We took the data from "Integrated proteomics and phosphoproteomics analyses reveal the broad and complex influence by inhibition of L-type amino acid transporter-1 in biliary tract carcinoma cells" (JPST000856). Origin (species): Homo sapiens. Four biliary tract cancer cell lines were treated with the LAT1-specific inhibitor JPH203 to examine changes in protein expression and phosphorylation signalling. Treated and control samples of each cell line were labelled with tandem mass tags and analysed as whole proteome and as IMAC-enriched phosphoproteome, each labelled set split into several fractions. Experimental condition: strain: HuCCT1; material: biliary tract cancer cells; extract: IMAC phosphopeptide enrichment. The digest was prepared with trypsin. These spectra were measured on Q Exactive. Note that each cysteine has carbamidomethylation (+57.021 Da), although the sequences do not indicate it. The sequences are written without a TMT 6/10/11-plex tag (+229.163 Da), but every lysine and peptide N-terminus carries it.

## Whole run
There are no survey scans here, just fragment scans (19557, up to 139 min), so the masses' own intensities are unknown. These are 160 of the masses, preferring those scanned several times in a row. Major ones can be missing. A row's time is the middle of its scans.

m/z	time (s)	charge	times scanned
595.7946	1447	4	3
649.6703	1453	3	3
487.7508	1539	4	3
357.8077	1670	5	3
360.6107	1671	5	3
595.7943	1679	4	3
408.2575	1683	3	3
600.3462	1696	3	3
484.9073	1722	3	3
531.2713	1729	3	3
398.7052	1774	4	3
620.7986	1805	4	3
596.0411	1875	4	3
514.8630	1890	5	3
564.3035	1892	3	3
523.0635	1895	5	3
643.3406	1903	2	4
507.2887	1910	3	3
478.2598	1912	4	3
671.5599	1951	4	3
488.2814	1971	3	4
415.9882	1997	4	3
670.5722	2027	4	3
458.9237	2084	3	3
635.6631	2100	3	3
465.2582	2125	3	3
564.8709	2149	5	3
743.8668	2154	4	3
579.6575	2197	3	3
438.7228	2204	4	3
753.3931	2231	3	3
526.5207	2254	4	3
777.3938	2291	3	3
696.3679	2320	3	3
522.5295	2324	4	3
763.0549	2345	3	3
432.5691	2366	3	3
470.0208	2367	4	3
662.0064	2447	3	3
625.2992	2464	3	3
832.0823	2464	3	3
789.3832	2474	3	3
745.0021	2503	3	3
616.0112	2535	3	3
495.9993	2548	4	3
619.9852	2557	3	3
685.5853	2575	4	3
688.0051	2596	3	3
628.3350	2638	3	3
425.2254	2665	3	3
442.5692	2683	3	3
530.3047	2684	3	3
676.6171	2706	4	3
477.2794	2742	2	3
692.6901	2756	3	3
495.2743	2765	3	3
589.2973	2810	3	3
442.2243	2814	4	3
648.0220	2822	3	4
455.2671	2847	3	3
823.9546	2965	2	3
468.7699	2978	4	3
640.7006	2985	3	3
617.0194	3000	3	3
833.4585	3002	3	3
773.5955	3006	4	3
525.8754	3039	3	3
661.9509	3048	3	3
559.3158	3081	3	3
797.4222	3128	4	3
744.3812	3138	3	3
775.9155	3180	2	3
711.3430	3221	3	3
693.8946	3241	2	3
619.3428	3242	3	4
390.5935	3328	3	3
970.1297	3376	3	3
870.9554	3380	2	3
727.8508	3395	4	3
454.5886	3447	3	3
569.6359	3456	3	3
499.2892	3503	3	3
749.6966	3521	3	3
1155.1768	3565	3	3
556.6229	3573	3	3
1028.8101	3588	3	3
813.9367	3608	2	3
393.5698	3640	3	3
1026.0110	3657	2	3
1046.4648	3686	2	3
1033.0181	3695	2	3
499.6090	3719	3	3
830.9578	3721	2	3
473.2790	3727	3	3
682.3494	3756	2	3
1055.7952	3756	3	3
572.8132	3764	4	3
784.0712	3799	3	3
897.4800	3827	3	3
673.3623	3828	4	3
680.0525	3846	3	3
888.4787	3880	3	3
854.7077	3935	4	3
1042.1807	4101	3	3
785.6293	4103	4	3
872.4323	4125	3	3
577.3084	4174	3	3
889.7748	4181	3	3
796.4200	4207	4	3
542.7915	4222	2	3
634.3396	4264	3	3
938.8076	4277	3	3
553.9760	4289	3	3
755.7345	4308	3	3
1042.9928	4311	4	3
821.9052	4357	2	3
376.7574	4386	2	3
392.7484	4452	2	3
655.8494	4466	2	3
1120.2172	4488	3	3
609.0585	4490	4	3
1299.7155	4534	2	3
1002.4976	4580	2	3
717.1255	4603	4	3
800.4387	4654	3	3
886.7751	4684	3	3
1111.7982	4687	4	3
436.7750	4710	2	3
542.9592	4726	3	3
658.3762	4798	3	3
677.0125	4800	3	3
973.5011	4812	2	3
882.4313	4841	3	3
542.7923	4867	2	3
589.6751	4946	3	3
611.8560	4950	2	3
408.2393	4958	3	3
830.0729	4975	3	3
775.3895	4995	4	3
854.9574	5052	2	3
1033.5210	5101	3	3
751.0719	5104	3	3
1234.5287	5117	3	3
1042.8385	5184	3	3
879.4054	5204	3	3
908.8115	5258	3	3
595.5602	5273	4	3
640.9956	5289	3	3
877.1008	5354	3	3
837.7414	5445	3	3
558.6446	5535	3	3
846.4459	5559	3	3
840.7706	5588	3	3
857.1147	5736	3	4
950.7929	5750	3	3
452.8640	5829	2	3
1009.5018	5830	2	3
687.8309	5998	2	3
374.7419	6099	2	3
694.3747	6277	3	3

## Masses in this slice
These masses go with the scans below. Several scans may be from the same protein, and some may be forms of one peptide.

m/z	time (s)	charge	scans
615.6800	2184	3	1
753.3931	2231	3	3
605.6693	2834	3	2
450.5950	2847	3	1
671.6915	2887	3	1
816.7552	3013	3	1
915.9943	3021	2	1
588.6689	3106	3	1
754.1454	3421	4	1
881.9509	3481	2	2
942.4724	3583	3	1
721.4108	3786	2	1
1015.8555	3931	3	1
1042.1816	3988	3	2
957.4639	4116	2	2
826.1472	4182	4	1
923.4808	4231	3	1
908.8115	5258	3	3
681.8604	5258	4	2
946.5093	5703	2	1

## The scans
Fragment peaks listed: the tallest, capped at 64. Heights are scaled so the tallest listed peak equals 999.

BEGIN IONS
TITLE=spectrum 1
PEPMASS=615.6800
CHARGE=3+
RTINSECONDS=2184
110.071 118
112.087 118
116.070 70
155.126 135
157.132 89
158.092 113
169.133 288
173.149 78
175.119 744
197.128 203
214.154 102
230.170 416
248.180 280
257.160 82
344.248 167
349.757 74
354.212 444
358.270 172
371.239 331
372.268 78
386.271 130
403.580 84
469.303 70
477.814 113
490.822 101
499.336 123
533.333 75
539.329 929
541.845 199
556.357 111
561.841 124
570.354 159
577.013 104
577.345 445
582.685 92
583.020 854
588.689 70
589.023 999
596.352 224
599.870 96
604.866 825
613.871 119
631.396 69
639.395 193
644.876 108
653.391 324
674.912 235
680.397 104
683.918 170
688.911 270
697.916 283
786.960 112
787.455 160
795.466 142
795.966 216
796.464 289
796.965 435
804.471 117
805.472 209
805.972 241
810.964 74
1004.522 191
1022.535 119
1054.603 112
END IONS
ID: RKPNAGGS(+79.97)PAPVR
Chance of being right: 0.99
From: MAP7 domain-containing protein 1 (MAP7D1, Q3KQU3)
Peak identities:
immonium R-NH3 112.087
y1-NH3 158.092
int(PV-CO) 169.133
y1 175.119
int(PV) 197.128
whole tag 230.170
y2-NH3 257.160
y3-NH3 354.212
y3 371.239
b2^2 372.268
b1 386.271
b4-NH3^2 469.303
b4^2 477.814
b6-NH3^2 533.333
y5 539.329
b6^2 541.845
b7-NH3^2 561.841
b7^2 570.354
prec-H3PO4^3 583.020
b8-H3PO4^2 604.866
b9-H3PO4^2 653.391
b10-H3PO4^2 688.911
y11-H3PO4 1004.522

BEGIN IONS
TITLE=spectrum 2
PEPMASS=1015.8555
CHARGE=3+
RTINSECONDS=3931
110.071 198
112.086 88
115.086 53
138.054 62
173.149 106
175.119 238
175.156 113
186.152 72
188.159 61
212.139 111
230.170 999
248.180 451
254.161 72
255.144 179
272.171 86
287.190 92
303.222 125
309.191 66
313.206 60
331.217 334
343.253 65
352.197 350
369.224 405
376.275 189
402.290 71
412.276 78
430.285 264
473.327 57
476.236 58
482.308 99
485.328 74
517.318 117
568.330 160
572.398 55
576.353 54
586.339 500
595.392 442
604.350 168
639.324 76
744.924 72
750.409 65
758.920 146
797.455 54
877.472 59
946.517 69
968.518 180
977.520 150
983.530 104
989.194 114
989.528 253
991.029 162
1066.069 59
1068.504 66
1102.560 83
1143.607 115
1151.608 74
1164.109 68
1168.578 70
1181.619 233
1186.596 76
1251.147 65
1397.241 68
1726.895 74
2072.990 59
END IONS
ID: TVSSPPTSPRPGSAATVSAS(+79.97)TSN(+0.98)IIPPR
Chance of being right: 0.55
Lower-ranked matches: TVSSPPTS(+79.97)PRPGSAATVSASTSNIIPPR picked at isotope +1 (prob. 0.10); TVSSPPTSPRPGSAATVSAS(+79.97)TSNIIPPR picked at isotope +1 (prob. 0.05)
From: Signal recognition particle subunit SRP72 (SRP72, O76094), if the peptide is right
Peak identities for the leading candidate:
immonium R-NH3 112.086
y1 175.119
whole tag 230.170
y2-H2O 254.161
y2-NH3 255.144
y2 272.171
a1 303.222
b1 331.217
y3-NH3 352.197
y3 369.224
a2 402.290
b2-H2O 412.276
b2 430.285
y4 482.308
b3 517.318
a4 576.353
b4-H2O 586.339
y5 595.392
b4 604.350
y7 797.455
b8-H2O 968.518
b19^2 991.029
b22^2 1168.578

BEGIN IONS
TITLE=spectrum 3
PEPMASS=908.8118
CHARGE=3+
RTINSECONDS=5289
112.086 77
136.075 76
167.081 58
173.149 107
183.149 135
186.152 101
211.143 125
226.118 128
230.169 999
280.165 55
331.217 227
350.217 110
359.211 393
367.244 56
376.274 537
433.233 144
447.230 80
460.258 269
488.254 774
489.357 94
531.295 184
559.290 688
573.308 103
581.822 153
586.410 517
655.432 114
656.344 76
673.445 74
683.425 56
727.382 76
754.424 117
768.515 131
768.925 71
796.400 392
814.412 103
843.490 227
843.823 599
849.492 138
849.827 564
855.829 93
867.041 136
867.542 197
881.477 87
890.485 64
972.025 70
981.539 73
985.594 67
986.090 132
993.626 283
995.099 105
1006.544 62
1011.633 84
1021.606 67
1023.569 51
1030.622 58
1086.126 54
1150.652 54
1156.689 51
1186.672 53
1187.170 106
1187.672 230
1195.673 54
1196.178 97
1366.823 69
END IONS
ID: EEAPAS(+79.97)PLRPLYPQIS(+79.97)PLK
Chance of being right: 0.99
From: Forkhead box protein K1 (FOXK1, P85037)
Peak identities:
immonium R-NH3 112.086
immonium Y 136.075
int(PL-CO) 183.149
int(PL) 211.143
int(PQ) 226.118
whole tag 230.169
a1 331.217
b1 359.211
int(PLR) 367.244
y1 376.274
a2 460.258
b2 488.254
y2 489.357
a3 531.295
b3 559.290
b9-H3PO4^2 581.822
y3 586.410
y4-H3PO4 655.432
b4 656.344
b5 727.382
y5-H3PO4 768.515
b6-H3PO4 796.400
y13-H3PO4^2 867.041
y13-H3PO4^2 isotope 867.542
y7-H3PO4 993.626
b8-H3PO4 1006.544
y8-H3PO4 1156.689
y10-H3PO4 1366.823

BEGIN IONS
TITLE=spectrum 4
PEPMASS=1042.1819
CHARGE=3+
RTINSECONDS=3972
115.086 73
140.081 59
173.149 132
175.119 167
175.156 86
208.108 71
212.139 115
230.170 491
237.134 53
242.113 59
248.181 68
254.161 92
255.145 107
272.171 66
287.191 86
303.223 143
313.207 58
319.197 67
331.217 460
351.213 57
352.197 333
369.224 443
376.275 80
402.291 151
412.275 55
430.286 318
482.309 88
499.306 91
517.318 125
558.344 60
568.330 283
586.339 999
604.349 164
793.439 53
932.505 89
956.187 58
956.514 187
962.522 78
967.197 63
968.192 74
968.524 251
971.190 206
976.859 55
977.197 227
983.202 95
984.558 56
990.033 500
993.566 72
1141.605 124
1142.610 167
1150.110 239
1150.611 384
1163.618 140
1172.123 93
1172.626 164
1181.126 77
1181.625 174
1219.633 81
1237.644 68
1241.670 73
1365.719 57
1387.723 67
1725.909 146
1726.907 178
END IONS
ID: TVSS(+79.97)PPTS(+79.97)PRPGSAATVSASTSNIIPPR
Chance of being right: 0.65
Lower-ranked matches: TVSSPPT(+79.97)S(+79.97)PRPGSAATVSASTSNIIPPR (prob. 0.20)
The site of the modification is ambiguous.
From: Signal recognition particle subunit SRP72 (SRP72, O76094)
Peak identities for the leading candidate:
y1 175.119
whole tag 230.170
int(PGS) 242.113
y2-H2O 254.161
y2-NH3 255.145
y2 272.171
a1 303.223
b1 331.217
y3-H2O 351.213
y3-NH3 352.197
y3 369.224
a2 402.291
b2-H2O 412.275
b2 430.286
y4 482.309
b3-H2O 499.306
b3 517.318
b4-H3PO4 586.339
y19-H2O^2 932.505
y20^2 990.033
y11 1142.610
y24-H3PO4^2 1172.123
y24-H3PO4^2 isotope 1172.626
y12 1241.670
y18 1725.909
y18 isotope 1726.907

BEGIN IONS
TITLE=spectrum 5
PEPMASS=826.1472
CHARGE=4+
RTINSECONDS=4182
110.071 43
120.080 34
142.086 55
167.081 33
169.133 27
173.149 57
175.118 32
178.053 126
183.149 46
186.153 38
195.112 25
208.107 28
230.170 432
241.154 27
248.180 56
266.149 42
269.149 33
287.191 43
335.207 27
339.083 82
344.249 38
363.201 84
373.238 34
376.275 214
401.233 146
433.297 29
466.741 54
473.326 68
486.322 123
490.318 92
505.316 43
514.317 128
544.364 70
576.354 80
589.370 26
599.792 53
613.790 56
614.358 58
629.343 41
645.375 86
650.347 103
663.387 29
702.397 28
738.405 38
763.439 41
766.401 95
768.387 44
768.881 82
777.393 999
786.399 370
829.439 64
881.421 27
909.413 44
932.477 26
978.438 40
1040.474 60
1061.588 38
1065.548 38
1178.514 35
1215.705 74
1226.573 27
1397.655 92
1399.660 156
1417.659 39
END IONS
ID: GGPTSHPS(+79.97)PVPPPASSPS(+79.97)PLSGSALCGGK
Chance of being right: 0.40
Lower-ranked matches: GGPTSHPS(+79.97)PVPPPASS(+79.97)PSPLSGSALCGGK (prob. 0.40); GGPTSHPS(+79.97)PVPPPAS(+79.97)SPSPLSGSALCGGK (prob. 0.10)
The site of the modification is ambiguous.
From: Transcription initiation factor TFIID subunit 6 (TAF6, P49848)
Peak identities for the leading candidate:
immonium H 110.071
whole tag 230.170
b1 287.191
y1 376.275
y2 433.297
b8-H3PO4^2 466.741
y3 490.318
b10^2 613.790
b5 629.343
y4 650.347
a6 738.405
b6 766.401
b8-H3PO4 932.477
y9 1065.548
b10 1226.573

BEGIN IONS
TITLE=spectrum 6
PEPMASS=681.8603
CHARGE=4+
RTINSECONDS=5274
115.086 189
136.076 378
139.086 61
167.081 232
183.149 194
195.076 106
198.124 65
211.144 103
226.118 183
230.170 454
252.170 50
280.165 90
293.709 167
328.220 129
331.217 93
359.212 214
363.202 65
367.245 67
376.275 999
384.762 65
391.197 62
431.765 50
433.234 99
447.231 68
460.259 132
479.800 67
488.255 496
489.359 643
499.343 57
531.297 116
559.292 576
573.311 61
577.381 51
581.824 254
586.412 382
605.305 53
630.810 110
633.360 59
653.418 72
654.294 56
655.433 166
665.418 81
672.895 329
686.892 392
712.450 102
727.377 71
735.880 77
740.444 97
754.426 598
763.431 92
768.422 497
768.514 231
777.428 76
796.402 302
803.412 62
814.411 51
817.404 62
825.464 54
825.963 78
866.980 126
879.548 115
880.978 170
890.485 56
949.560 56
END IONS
The same neutral mass as scan 3, in a different charge state and at about the same time. The peaks in common include that scan's b1, b2, b3, b5, y1, y2 and y3.
ID: EEAPAS(+79.97)PLRPLYPQIS(+79.97)PLK
Chance of being right: 0.99
From: Forkhead box protein K1 (FOXK1, P85037)
Peak identities:
immonium Y 136.076
int(PL-CO) 183.149
int(PQ-CO) 198.124
int(PL) 211.144
int(PQ) 226.118
whole tag 230.170
y3^2 293.709
y4-H3PO4^2 328.220
a1 331.217
b1 359.212
int(PLR) 367.245
y1 376.275
y5-H3PO4^2 384.762
a2 460.259
b2 488.255
y2 489.359
a3 531.297
b3 559.292
int(PLRPL) 577.381
b9-H3PO4^2 581.824
y3 586.412
b9^2 630.810
y4-H3PO4 655.433
b11-H3PO4^2 686.892
b5 727.377
b11^2 735.880
int(PLRPLY) 740.444
b12-H3PO4^2 768.422
y5-H3PO4 768.514
b6-H3PO4 796.402
b12^2 817.404
b14-H3PO4^2 880.978

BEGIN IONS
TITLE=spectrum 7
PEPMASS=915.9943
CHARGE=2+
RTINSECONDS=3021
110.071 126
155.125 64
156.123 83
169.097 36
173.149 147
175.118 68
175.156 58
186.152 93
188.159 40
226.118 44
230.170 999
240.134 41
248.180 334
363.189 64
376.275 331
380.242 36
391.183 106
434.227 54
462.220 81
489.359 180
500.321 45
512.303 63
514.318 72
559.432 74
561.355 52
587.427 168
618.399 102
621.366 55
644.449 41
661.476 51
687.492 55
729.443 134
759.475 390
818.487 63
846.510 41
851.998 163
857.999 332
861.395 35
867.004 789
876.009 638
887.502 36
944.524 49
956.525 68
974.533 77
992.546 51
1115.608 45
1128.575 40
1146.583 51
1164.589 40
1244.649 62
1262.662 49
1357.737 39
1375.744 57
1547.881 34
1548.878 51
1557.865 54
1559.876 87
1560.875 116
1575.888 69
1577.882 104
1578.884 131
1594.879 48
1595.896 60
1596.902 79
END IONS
ID: KGDSS(+79.97)AEELK
Chance of being right: 0.98
From: Large ribosomal subunit protein eL13 (RPL13, P26373)
Peak identities:
whole tag 230.170
y1 376.275
y2 489.359
a1 559.432
b1 587.427
y3 618.399
b2 644.449
b3 759.475
y5 818.487
b4 846.510
prec-H3PO4^2 867.004
y6-H3PO4 887.502
y7-H3PO4 974.533
b7-H3PO4 1115.608
y9-H3PO4 1146.583
b8-H3PO4 1244.649
b9-H3PO4 1357.737

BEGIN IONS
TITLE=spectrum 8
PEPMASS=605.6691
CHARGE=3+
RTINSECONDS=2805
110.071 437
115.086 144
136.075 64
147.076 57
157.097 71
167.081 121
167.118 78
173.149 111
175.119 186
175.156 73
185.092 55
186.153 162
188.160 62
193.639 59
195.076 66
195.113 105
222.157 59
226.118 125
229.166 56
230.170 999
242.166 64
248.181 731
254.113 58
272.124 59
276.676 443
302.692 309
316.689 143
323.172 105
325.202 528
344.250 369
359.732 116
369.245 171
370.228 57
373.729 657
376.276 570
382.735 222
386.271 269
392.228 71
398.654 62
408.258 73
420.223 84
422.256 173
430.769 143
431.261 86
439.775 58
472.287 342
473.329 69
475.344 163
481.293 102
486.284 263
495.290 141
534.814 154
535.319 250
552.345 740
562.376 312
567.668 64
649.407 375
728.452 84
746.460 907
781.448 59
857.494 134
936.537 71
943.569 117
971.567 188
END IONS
ID: RPS(+79.97)PPPQPSSVK
Chance of being right: 0.99
From: Isoform 2 of Protein KIBRA (WWC1, Q8IX03-2)
Peak identities:
int(PS-CO) 157.097
int(PS-H2O) 167.081
int(PP-CO) 167.118
int(PS) 185.092
b1^2 193.639
int(PP) 195.113
int(PQ) 226.118
whole tag 230.170
b2^2 242.166
int(PSS-H2O) 254.113
int(PSS) 272.124
b3-H3PO4^2 276.676
int(PPQ) 323.172
y1 376.276
b1 386.271
int(PPPQ) 420.223
b6-H3PO4^2 422.256
y2 475.344
y8^2 534.814
b3-H3PO4 552.345
y3 562.376
y4 649.407
y5-H2O 728.452
y5 746.460
y6-NH3 857.494
y7 971.567

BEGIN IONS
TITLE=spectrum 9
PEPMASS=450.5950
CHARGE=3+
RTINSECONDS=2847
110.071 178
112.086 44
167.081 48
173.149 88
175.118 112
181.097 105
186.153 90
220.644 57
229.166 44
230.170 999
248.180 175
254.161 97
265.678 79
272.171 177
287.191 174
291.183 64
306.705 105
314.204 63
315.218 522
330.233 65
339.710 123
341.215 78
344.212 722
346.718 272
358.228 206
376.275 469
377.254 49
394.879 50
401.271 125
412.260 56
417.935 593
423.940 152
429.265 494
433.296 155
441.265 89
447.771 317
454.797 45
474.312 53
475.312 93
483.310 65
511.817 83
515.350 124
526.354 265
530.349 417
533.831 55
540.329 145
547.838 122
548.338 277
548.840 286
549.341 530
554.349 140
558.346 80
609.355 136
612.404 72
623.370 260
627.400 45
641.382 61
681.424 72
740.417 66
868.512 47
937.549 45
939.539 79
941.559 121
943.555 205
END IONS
ID: GGPLS(+79.97)PRK
Chance of being right: 0.99
From: Trinucleotide repeat-containing gene 18 protein (TNRC18, O15417)
Peak identities:
immonium R-NH3 112.086
whole tag 230.170
b1 287.191
y3-NH3^2 306.705
y3^2 315.218
b2 344.212
y1 376.275
prec-H3PO4^3 417.935
b3 441.265
y6-H3PO4^2 454.797
y7-H3PO4^2 483.310
y2-NH3 515.350
a4 526.354
b4 554.349
y3-NH3 612.404
b5-H3PO4 623.370

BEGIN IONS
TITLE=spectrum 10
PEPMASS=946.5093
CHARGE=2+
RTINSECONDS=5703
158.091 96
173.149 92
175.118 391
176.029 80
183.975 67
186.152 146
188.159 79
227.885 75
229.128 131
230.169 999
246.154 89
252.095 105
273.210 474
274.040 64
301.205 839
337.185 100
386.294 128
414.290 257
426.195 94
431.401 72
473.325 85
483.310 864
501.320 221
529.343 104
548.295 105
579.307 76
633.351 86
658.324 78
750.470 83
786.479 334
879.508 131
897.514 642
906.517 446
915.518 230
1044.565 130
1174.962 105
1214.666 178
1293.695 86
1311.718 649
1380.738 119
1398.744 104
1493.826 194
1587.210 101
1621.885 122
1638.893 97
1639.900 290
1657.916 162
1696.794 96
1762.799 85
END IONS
ID: ALS(+79.97)PGLEESGLGLLAR
Chance of being right: 0.99
From: Trinucleotide repeat-containing gene 18 protein (TNRC18, O15417)
Peak identities:
y1-NH3 158.091
y1 175.118
y2-NH3 229.128
whole tag 230.169
y2 246.154
a1 273.210
b1 301.205
a2 386.294
b2 414.290
b3-H3PO4 483.310
y5 529.343
b6-H3PO4 750.470
y8 786.479
b7-H3PO4 879.508
prec-H3PO4^2 897.514
y9 915.518
y10 1044.565
y12 1214.666
y13 1311.718
y14-H3PO4 1380.738
y15-H3PO4 1493.826

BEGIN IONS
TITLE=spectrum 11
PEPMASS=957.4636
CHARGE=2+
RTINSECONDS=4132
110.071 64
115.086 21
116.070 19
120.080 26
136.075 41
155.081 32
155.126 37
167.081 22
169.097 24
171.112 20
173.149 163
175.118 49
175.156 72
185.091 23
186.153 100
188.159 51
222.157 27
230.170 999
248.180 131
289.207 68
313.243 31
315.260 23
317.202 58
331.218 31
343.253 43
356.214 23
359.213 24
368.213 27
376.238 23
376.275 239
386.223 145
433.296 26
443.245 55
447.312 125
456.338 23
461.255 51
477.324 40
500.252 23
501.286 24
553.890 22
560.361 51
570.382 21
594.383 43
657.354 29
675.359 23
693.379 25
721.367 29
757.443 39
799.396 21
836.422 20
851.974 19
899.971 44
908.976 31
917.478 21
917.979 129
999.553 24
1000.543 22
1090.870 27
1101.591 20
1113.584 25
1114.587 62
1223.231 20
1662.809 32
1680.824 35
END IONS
ID: SSGPY(+79.97)GGGGQYFAK
Chance of being right: 0.90
Lower-ranked matches: SS(+79.97)GPYGGGGQYFAK (prob. 0.05)
The site of the modification is ambiguous.
From: Heterogeneous nuclear ribonucleoprotein A1 (HNRNPA1, P09651) (or a close relative)
Peak identities for the leading candidate:
immonium F 120.080
immonium Y 136.075
whole tag 230.170
a1 289.207
b1 317.202
a2 376.238
y1 376.275
b2-H2O 386.223
b3-H2O 443.245
y2 447.312
b3 461.255
y3 594.383
y4 757.443
y7 999.553
y9 1113.584

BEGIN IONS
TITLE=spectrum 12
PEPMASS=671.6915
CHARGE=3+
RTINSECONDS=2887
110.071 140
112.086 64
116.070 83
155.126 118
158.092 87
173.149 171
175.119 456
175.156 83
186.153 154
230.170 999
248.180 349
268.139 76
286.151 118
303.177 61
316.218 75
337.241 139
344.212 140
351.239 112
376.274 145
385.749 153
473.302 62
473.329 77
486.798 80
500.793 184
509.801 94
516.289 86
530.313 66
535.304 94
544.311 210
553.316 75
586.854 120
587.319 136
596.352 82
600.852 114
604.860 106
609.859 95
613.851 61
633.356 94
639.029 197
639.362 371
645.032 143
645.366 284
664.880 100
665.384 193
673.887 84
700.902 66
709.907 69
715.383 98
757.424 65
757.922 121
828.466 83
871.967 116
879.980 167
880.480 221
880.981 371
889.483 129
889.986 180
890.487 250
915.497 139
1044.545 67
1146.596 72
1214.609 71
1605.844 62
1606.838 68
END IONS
ID: NKS(+79.97)TESLQANVQR
Chance of being right: 0.90
Lower-ranked matches: NKST(+79.97)ESLQANVQR (prob. 0.10)
The site of the modification is ambiguous.
From: Large ribosomal subunit protein eL13 (RPL13, P26373)
Peak identities for the leading candidate:
immonium R-NH3 112.086
y1-NH3 158.092
y1 175.119
whole tag 230.170
y2-NH3 286.151
y2 303.177
a1 316.218
b1 344.212
b2^2 351.239
b3-H3PO4^2 385.749
b5-H3PO4^2 500.793
y4 516.289
b6-H3PO4^2 544.311
y5 587.319
b7-H3PO4^2 600.852
prec-H3PO4^3 639.029
prec-H3PO4^3 isotope 639.362
b8-H3PO4^2 664.880
y6 715.383
b10-H3PO4^2 757.424
y7 828.466
y8 915.497
y9 1044.545
y11-H3PO4 1214.609

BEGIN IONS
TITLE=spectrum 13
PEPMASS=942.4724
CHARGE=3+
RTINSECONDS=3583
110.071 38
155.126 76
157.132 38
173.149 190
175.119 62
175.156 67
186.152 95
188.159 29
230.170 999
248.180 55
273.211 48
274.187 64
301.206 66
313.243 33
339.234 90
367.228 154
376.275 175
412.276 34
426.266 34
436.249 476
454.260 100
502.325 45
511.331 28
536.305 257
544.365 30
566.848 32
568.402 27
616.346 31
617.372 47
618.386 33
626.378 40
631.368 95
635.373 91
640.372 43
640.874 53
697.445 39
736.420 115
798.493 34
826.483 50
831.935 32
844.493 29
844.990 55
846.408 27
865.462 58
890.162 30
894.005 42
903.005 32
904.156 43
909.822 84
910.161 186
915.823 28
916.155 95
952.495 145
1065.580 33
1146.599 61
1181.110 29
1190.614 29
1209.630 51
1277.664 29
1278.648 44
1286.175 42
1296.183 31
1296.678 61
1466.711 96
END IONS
ID: HS(+79.97)PIKEEPCGSLSETVCK
Chance of being right: 0.90
From: Male-specific lethal 1 homolog (MSL1, Q68DK7)
Peak identities:
immonium H 110.071
whole tag 230.170
a1 339.234
b1 367.228
y1 376.275
b2-H3PO4 436.249
b5-H3PO4^2 502.325
y2 536.305
b6-H3PO4^2 566.848
int(PIK) 568.402
int(KEE) 616.346
b7-H3PO4^2 631.368
y3 635.373
int(PIKE) 697.445
y4 736.420
int(PIKEE) 826.483
b11-H3PO4^2 831.935
y5 865.462
prec-H3PO4^3 909.822
prec-H3PO4^3 isotope 910.161
y6 952.495
y7 1065.580
y16^2 1146.599
y17-H3PO4^2 1181.110
y9 1209.630
y11 1466.711

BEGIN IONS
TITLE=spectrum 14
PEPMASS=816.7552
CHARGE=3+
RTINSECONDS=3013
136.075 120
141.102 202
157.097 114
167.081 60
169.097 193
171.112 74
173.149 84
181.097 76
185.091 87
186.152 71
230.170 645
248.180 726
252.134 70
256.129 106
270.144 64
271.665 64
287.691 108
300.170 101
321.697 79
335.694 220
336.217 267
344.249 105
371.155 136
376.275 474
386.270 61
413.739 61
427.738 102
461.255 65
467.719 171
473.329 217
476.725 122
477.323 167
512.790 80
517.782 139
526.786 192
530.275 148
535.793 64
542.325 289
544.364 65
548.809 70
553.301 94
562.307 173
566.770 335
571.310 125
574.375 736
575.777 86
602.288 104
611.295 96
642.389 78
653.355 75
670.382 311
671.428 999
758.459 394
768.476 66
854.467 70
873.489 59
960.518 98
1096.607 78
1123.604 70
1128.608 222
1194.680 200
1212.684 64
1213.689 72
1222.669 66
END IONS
ID: RSS(+79.97)QPSPTAVPASDSPPTK
Chance of being right: 0.60
Lower-ranked matches: RS(+79.97)SQPSPTAVPASDSPPTK (prob. 0.35)
The site of the modification is ambiguous.
From: MAP7 domain-containing protein 1 (MAP7D1, Q3KQU3)
Peak identities for the leading candidate:
int(PA-CO) 141.102
int(PS-CO) 157.097
int(PS-H2O) 167.081
int(PA) 169.097
int(AV) 171.112
int(PS) 185.091
whole tag 230.170
int(PTA-H2O) 252.134
int(PAS) 256.129
int(PTA) 270.144
b3-H3PO4^2 271.665
y3^2 287.691
b4-H3PO4^2 335.694
y4^2 336.217
int(PASD) 371.155
y1 376.275
b1 386.270
b6-H3PO4^2 427.738
b6-H2O^2 467.719
b6^2 476.725
y2 477.323
b8-H3PO4^2 526.786
b3-H3PO4 542.325
int(PSPTAV) 553.301
b9-H3PO4^2 562.307
b8-H2O^2 566.770
y3 574.375
b8^2 575.777
b9-H2O^2 602.288
b9^2 611.295
b4-H3PO4 670.382
y4 671.428
y5 758.459
b6-H3PO4 854.467
y6 873.489
y7 960.518
b9-H3PO4 1123.604
y9 1128.608
b10-H3PO4 1222.669

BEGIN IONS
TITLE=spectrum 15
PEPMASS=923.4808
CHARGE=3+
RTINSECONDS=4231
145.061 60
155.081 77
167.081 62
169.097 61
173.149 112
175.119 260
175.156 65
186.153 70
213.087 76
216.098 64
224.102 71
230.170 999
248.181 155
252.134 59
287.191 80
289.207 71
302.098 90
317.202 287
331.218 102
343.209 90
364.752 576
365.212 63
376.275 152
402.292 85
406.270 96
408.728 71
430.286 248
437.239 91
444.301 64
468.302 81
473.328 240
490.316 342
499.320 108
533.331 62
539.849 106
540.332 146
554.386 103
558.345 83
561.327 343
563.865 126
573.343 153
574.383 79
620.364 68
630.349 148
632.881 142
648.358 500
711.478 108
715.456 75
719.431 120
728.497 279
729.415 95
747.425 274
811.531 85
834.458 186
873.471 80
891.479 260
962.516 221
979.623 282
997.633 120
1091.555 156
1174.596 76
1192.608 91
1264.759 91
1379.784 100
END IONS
ID: SLMSVSGAETVN(+0.98)GEVPAT(+79.97)PVKR
Chance of being right: 0.90
From: RELT-like protein 1 (RELL1, Q8IUW5)
Peak identities:
int(SG) 145.061
int(PA) 169.097
y1 175.119
int(SGA) 216.098
whole tag 230.170
a1 289.207
int(N(+0.98)GE) 302.098
b1 317.202
y4^2 364.752
a2 402.292
y5-H3PO4^2 406.270
b2 430.286
y7-H3PO4^2 490.316
a3 533.331
y8-H3PO4^2 539.849
int(PVK) 554.386
b3 561.327
a4 620.364
b4-H2O 630.349
y10-H3PO4^2 632.881
b4 648.358
a5 719.431
y4 728.497
b5-H2O 729.415
b5 747.425
y5-H3PO4 811.531
b6 834.458
b7-H2O 873.471
b7 891.479
b8 962.516
y7-H3PO4 979.623
b9 1091.555
b10-H2O 1174.596
b10 1192.608
y10-H3PO4 1264.759
y11-H3PO4 1379.784

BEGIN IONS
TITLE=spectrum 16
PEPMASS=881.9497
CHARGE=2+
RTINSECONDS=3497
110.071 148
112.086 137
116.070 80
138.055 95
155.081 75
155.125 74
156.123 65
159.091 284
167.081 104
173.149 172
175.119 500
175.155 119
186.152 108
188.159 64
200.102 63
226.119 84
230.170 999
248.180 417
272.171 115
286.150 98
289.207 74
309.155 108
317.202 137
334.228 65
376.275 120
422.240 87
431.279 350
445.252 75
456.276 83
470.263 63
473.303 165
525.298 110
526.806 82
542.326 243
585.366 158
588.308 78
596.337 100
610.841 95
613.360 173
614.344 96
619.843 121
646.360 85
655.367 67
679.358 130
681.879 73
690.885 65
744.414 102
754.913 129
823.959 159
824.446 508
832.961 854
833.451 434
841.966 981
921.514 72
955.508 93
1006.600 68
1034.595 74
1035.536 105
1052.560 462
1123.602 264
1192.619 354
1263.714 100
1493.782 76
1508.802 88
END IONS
ID: SRS(+79.97)APPNLWAAQR
Chance of being right: 0.99
From: Bcl2-associated agonist of cell death (BAD, Q92934)
Peak identities:
immonium R-NH3 112.086
immonium W 159.091
y1 175.119
whole tag 230.170
y2-NH3 286.150
a1 289.207
int(PPN) 309.155
b1 317.202
int(PPNL) 422.240
y4 445.252
b2-NH3 456.276
b2 473.303
b3-H3PO4 542.326
b9-H3PO4^2 610.841
b4-H3PO4 613.360
b10-H3PO4^2 646.360
int(PPNLWA) 679.358
b11-H3PO4^2 681.879
y6 744.414
prec-H3PO4^2 832.961
b7-H3PO4 921.514
y8 955.508
b8-H3PO4 1034.595
y9-NH3 1035.536
y9 1052.560
y10 1123.602
y11-H3PO4 1192.619

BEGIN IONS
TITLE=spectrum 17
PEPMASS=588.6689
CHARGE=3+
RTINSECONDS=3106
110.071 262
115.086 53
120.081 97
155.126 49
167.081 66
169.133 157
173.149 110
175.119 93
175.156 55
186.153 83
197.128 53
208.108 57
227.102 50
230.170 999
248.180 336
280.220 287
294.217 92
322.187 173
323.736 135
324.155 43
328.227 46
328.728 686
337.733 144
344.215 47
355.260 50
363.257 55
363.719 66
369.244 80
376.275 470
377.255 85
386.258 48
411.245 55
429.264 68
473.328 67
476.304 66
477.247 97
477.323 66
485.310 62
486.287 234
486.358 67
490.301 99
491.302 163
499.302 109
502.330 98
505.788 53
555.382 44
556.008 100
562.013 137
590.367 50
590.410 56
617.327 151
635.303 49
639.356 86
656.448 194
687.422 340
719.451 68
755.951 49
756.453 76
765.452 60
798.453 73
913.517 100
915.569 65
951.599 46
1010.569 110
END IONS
ID: KS(+79.97)PPEPVDK
Chance of being right: 0.99
From: Trinucleotide repeat-containing gene 18 protein (TNRC18, O15417)
Peak identities:
whole tag 230.170
b1^2 294.217
int(PPE) 324.155
b2-H3PO4^2 328.728
y4^2 344.215
y1 376.275
b3-H3PO4^2 377.255
b5-H3PO4^2 490.301
y2 491.302
y7^2 505.788
prec-H3PO4^3 556.008
y3 590.367
int(PPEPVD) 635.303
b2-H3PO4 656.448
y4 687.422
y5-H2O 798.453
y6 913.517
y7 1010.569

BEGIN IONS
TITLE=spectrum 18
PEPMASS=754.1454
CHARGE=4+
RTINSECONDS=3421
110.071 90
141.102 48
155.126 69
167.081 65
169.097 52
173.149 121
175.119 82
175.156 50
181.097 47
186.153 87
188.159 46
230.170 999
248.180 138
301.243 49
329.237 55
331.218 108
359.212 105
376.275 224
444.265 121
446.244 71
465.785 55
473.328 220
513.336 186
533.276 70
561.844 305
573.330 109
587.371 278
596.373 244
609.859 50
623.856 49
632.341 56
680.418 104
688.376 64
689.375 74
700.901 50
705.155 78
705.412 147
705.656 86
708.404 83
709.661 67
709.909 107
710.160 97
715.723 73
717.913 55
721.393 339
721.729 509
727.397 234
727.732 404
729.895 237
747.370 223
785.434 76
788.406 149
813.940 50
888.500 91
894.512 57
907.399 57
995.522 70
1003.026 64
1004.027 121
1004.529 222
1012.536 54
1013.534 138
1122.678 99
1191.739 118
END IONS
ID: VDKETNTET(+79.97)PAPS(+79.97)PTVVRPK
Chance of being right: 0.98
From: Isoform 2 of Protein KIBRA (WWC1, Q8IX03-2) (or a close relative)
Peak identities:
whole tag 230.170
a1 301.243
b1 329.237
y1 376.275
b2 444.265
b4^2 465.785
y2 473.328
y7^2 513.336
b6^2 573.330
y9-H3PO4^2 596.373
b7^2 623.856
y11-H3PO4^2 680.418
b8^2 688.376
b9-H3PO4^2 729.895
b11-H3PO4^2 813.940
y9-H3PO4 1191.739

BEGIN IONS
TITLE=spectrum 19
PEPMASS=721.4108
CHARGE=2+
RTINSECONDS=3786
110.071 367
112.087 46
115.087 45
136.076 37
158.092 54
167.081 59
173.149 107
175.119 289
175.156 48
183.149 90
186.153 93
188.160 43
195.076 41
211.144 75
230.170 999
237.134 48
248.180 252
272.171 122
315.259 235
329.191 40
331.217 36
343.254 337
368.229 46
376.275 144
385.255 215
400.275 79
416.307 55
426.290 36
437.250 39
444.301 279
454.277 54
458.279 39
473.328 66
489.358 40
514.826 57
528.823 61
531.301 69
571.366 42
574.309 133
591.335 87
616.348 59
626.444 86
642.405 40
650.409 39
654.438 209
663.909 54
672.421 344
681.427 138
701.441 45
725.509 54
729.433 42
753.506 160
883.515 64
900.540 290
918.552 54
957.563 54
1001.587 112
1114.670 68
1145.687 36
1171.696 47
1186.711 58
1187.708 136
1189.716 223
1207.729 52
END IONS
ID: LTPIVHS(+79.97)PLR
Chance of being right: 0.99
From: Apoptosis-stimulating of p53 protein 1 (PPP1R13B, Q96KQ4)
Peak identities:
immonium H 110.071
immonium R-NH3 112.087
y1-NH3 158.092
y1 175.119
int(PI-CO) 183.149
int(PI) 211.144
whole tag 230.170
int(VH) 237.134
a1 315.259
b1 343.254
y3-NH3 368.229
y3 385.255
a2 416.307
b2-H2O 426.290
b2 444.301
y4-H3PO4 454.277
b8-H3PO4^2 528.823
y5-H3PO4 591.335
a4 626.444
b4 654.438
prec-H3PO4^2 672.421
a5 725.509
b5 753.506
y8-H3PO4 900.540
y9-H3PO4 1001.587

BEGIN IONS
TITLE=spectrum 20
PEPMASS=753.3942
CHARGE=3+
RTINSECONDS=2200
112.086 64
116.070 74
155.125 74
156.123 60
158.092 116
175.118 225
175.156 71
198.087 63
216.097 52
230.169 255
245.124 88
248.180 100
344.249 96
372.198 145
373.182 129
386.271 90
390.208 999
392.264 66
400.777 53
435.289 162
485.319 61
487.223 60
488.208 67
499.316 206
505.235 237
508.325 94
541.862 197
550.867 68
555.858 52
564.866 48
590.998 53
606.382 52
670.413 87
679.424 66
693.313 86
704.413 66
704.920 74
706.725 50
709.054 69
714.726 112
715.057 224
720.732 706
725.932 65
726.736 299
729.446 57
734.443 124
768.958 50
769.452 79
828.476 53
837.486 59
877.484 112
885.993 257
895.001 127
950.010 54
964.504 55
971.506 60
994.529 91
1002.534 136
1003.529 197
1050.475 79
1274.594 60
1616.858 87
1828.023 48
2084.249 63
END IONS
ID: RKGSQITQQS(+79.97)TN(+0.98)QSR
Chance of being right: 0.50
Lower-ranked matches: RKGS(+79.97)QITQQSTNQSR picked at isotope +1 (prob. 0.40)
From: Cyclin-dependent kinase 9 (CDK9, P50750)
Peak identities for the leading candidate:
immonium R-NH3 112.086
y1-NH3 158.092
y1 175.118
int(SQ-H2O) 198.087
int(SQ) 216.097
whole tag 230.169
y2-NH3 245.124
y3-H2O 372.198
y3-NH3 373.182
b1 386.271
y3 390.208
b3-NH3^2 392.264
b3^2 400.777
b4-H2O^2 435.289
y4-H2O 487.223
y4-NH3 488.208
b5-H2O^2 499.316
y4 505.235
b5^2 508.325
b6-H2O^2 555.858
b6^2 564.866
b7-H2O^2 606.382
b8-H2O^2 670.413
b8^2 679.424
prec-H3PO4^3 720.732
b9-H2O^2 734.443
b11-H3PO4^2 828.476
b12-H3PO4^2 885.993

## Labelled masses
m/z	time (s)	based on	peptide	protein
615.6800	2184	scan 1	RKPNAGGS(+79.97)PAPVR	MAP7D1
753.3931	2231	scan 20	RKGSQITQQS(+79.97)TN(+0.98)QSR (modification uncertain)	CDK9
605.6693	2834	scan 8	RPS(+79.97)PPPQPSSVK	WWC1
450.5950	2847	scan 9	GGPLS(+79.97)PRK	TNRC18
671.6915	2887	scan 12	NKS(+79.97)TESLQANVQR (site uncertain)	RPL13
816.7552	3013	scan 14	RSS(+79.97)QPSPTAVPASDSPPTK (site uncertain)	MAP7D1
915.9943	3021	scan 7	KGDSS(+79.97)AEELK	RPL13
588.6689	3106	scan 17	KS(+79.97)PPEPVDK	TNRC18
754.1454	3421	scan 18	VDKETNTET(+79.97)PAPS(+79.97)PTVVRPK	WWC1 (or a close relative)
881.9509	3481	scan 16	SRS(+79.97)APPNLWAAQR	BAD
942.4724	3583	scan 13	HS(+79.97)PIKEEPCGSLSETVCK	MSL1
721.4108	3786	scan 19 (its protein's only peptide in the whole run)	LTPIVHS(+79.97)PLR	PPP1R13B (rests on one peptide)
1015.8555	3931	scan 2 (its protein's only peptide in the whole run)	TVSSPPTSPRPGSAATVSAS(+79.97)TSN(+0.98)IIPPR (uncertain)	SRP72, if the peptide is right (rests on one peptide)
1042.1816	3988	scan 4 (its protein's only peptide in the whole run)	TVSS(+79.97)PPTS(+79.97)PRPGSAATVSASTSNIIPPR (site uncertain)	SRP72 (rests on one peptide)
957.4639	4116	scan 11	SSGPY(+79.97)GGGGQYFAK (site uncertain)	HNRNPA1 (or a close relative)
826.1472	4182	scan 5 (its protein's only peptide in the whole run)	GGPTSHPS(+79.97)PVPPPASSPS(+79.97)PLSGSALCGGK (site uncertain)	TAF6 (rests on one peptide)
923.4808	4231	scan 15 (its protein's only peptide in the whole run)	SLMSVSGAETVN(+0.98)GEVPAT(+79.97)PVKR	RELL1 (rests on one peptide)
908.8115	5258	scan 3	EEAPAS(+79.97)PLRPLYPQIS(+79.97)PLK	FOXK1
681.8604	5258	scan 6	EEAPAS(+79.97)PLRPLYPQIS(+79.97)PLK	FOXK1
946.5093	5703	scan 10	ALS(+79.97)PGLEESGLGLLAR	TNRC18

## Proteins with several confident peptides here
- Scans 1 and 14: 2 peptides of MAP7 domain-containing protein 1 (MAP7D1, Q3KQU3). These scans cover residues 111-129 and 392-404 of its 841 residues.
- Scans 7 and 12: 2 peptides of Large ribosomal subunit protein eL13 (RPL13, P26373). These scans cover residues 104-116 and 136-145 of its 211 residues.
- Scans 8 and 18: 2 peptides of Isoform 2 of Protein KIBRA (WWC1, Q8IX03-2). These scans cover residues 887-906 and 972-983 of its 1119 residues. 1 of the peptides could also come from a close relative.
- Scans 9, 10 and 17: 3 peptides of Trinucleotide repeat-containing gene 18 protein (TNRC18, O15417). These scans cover residues 1855-1870, 2029-2036 and 2374-2382 of its 2968 residues.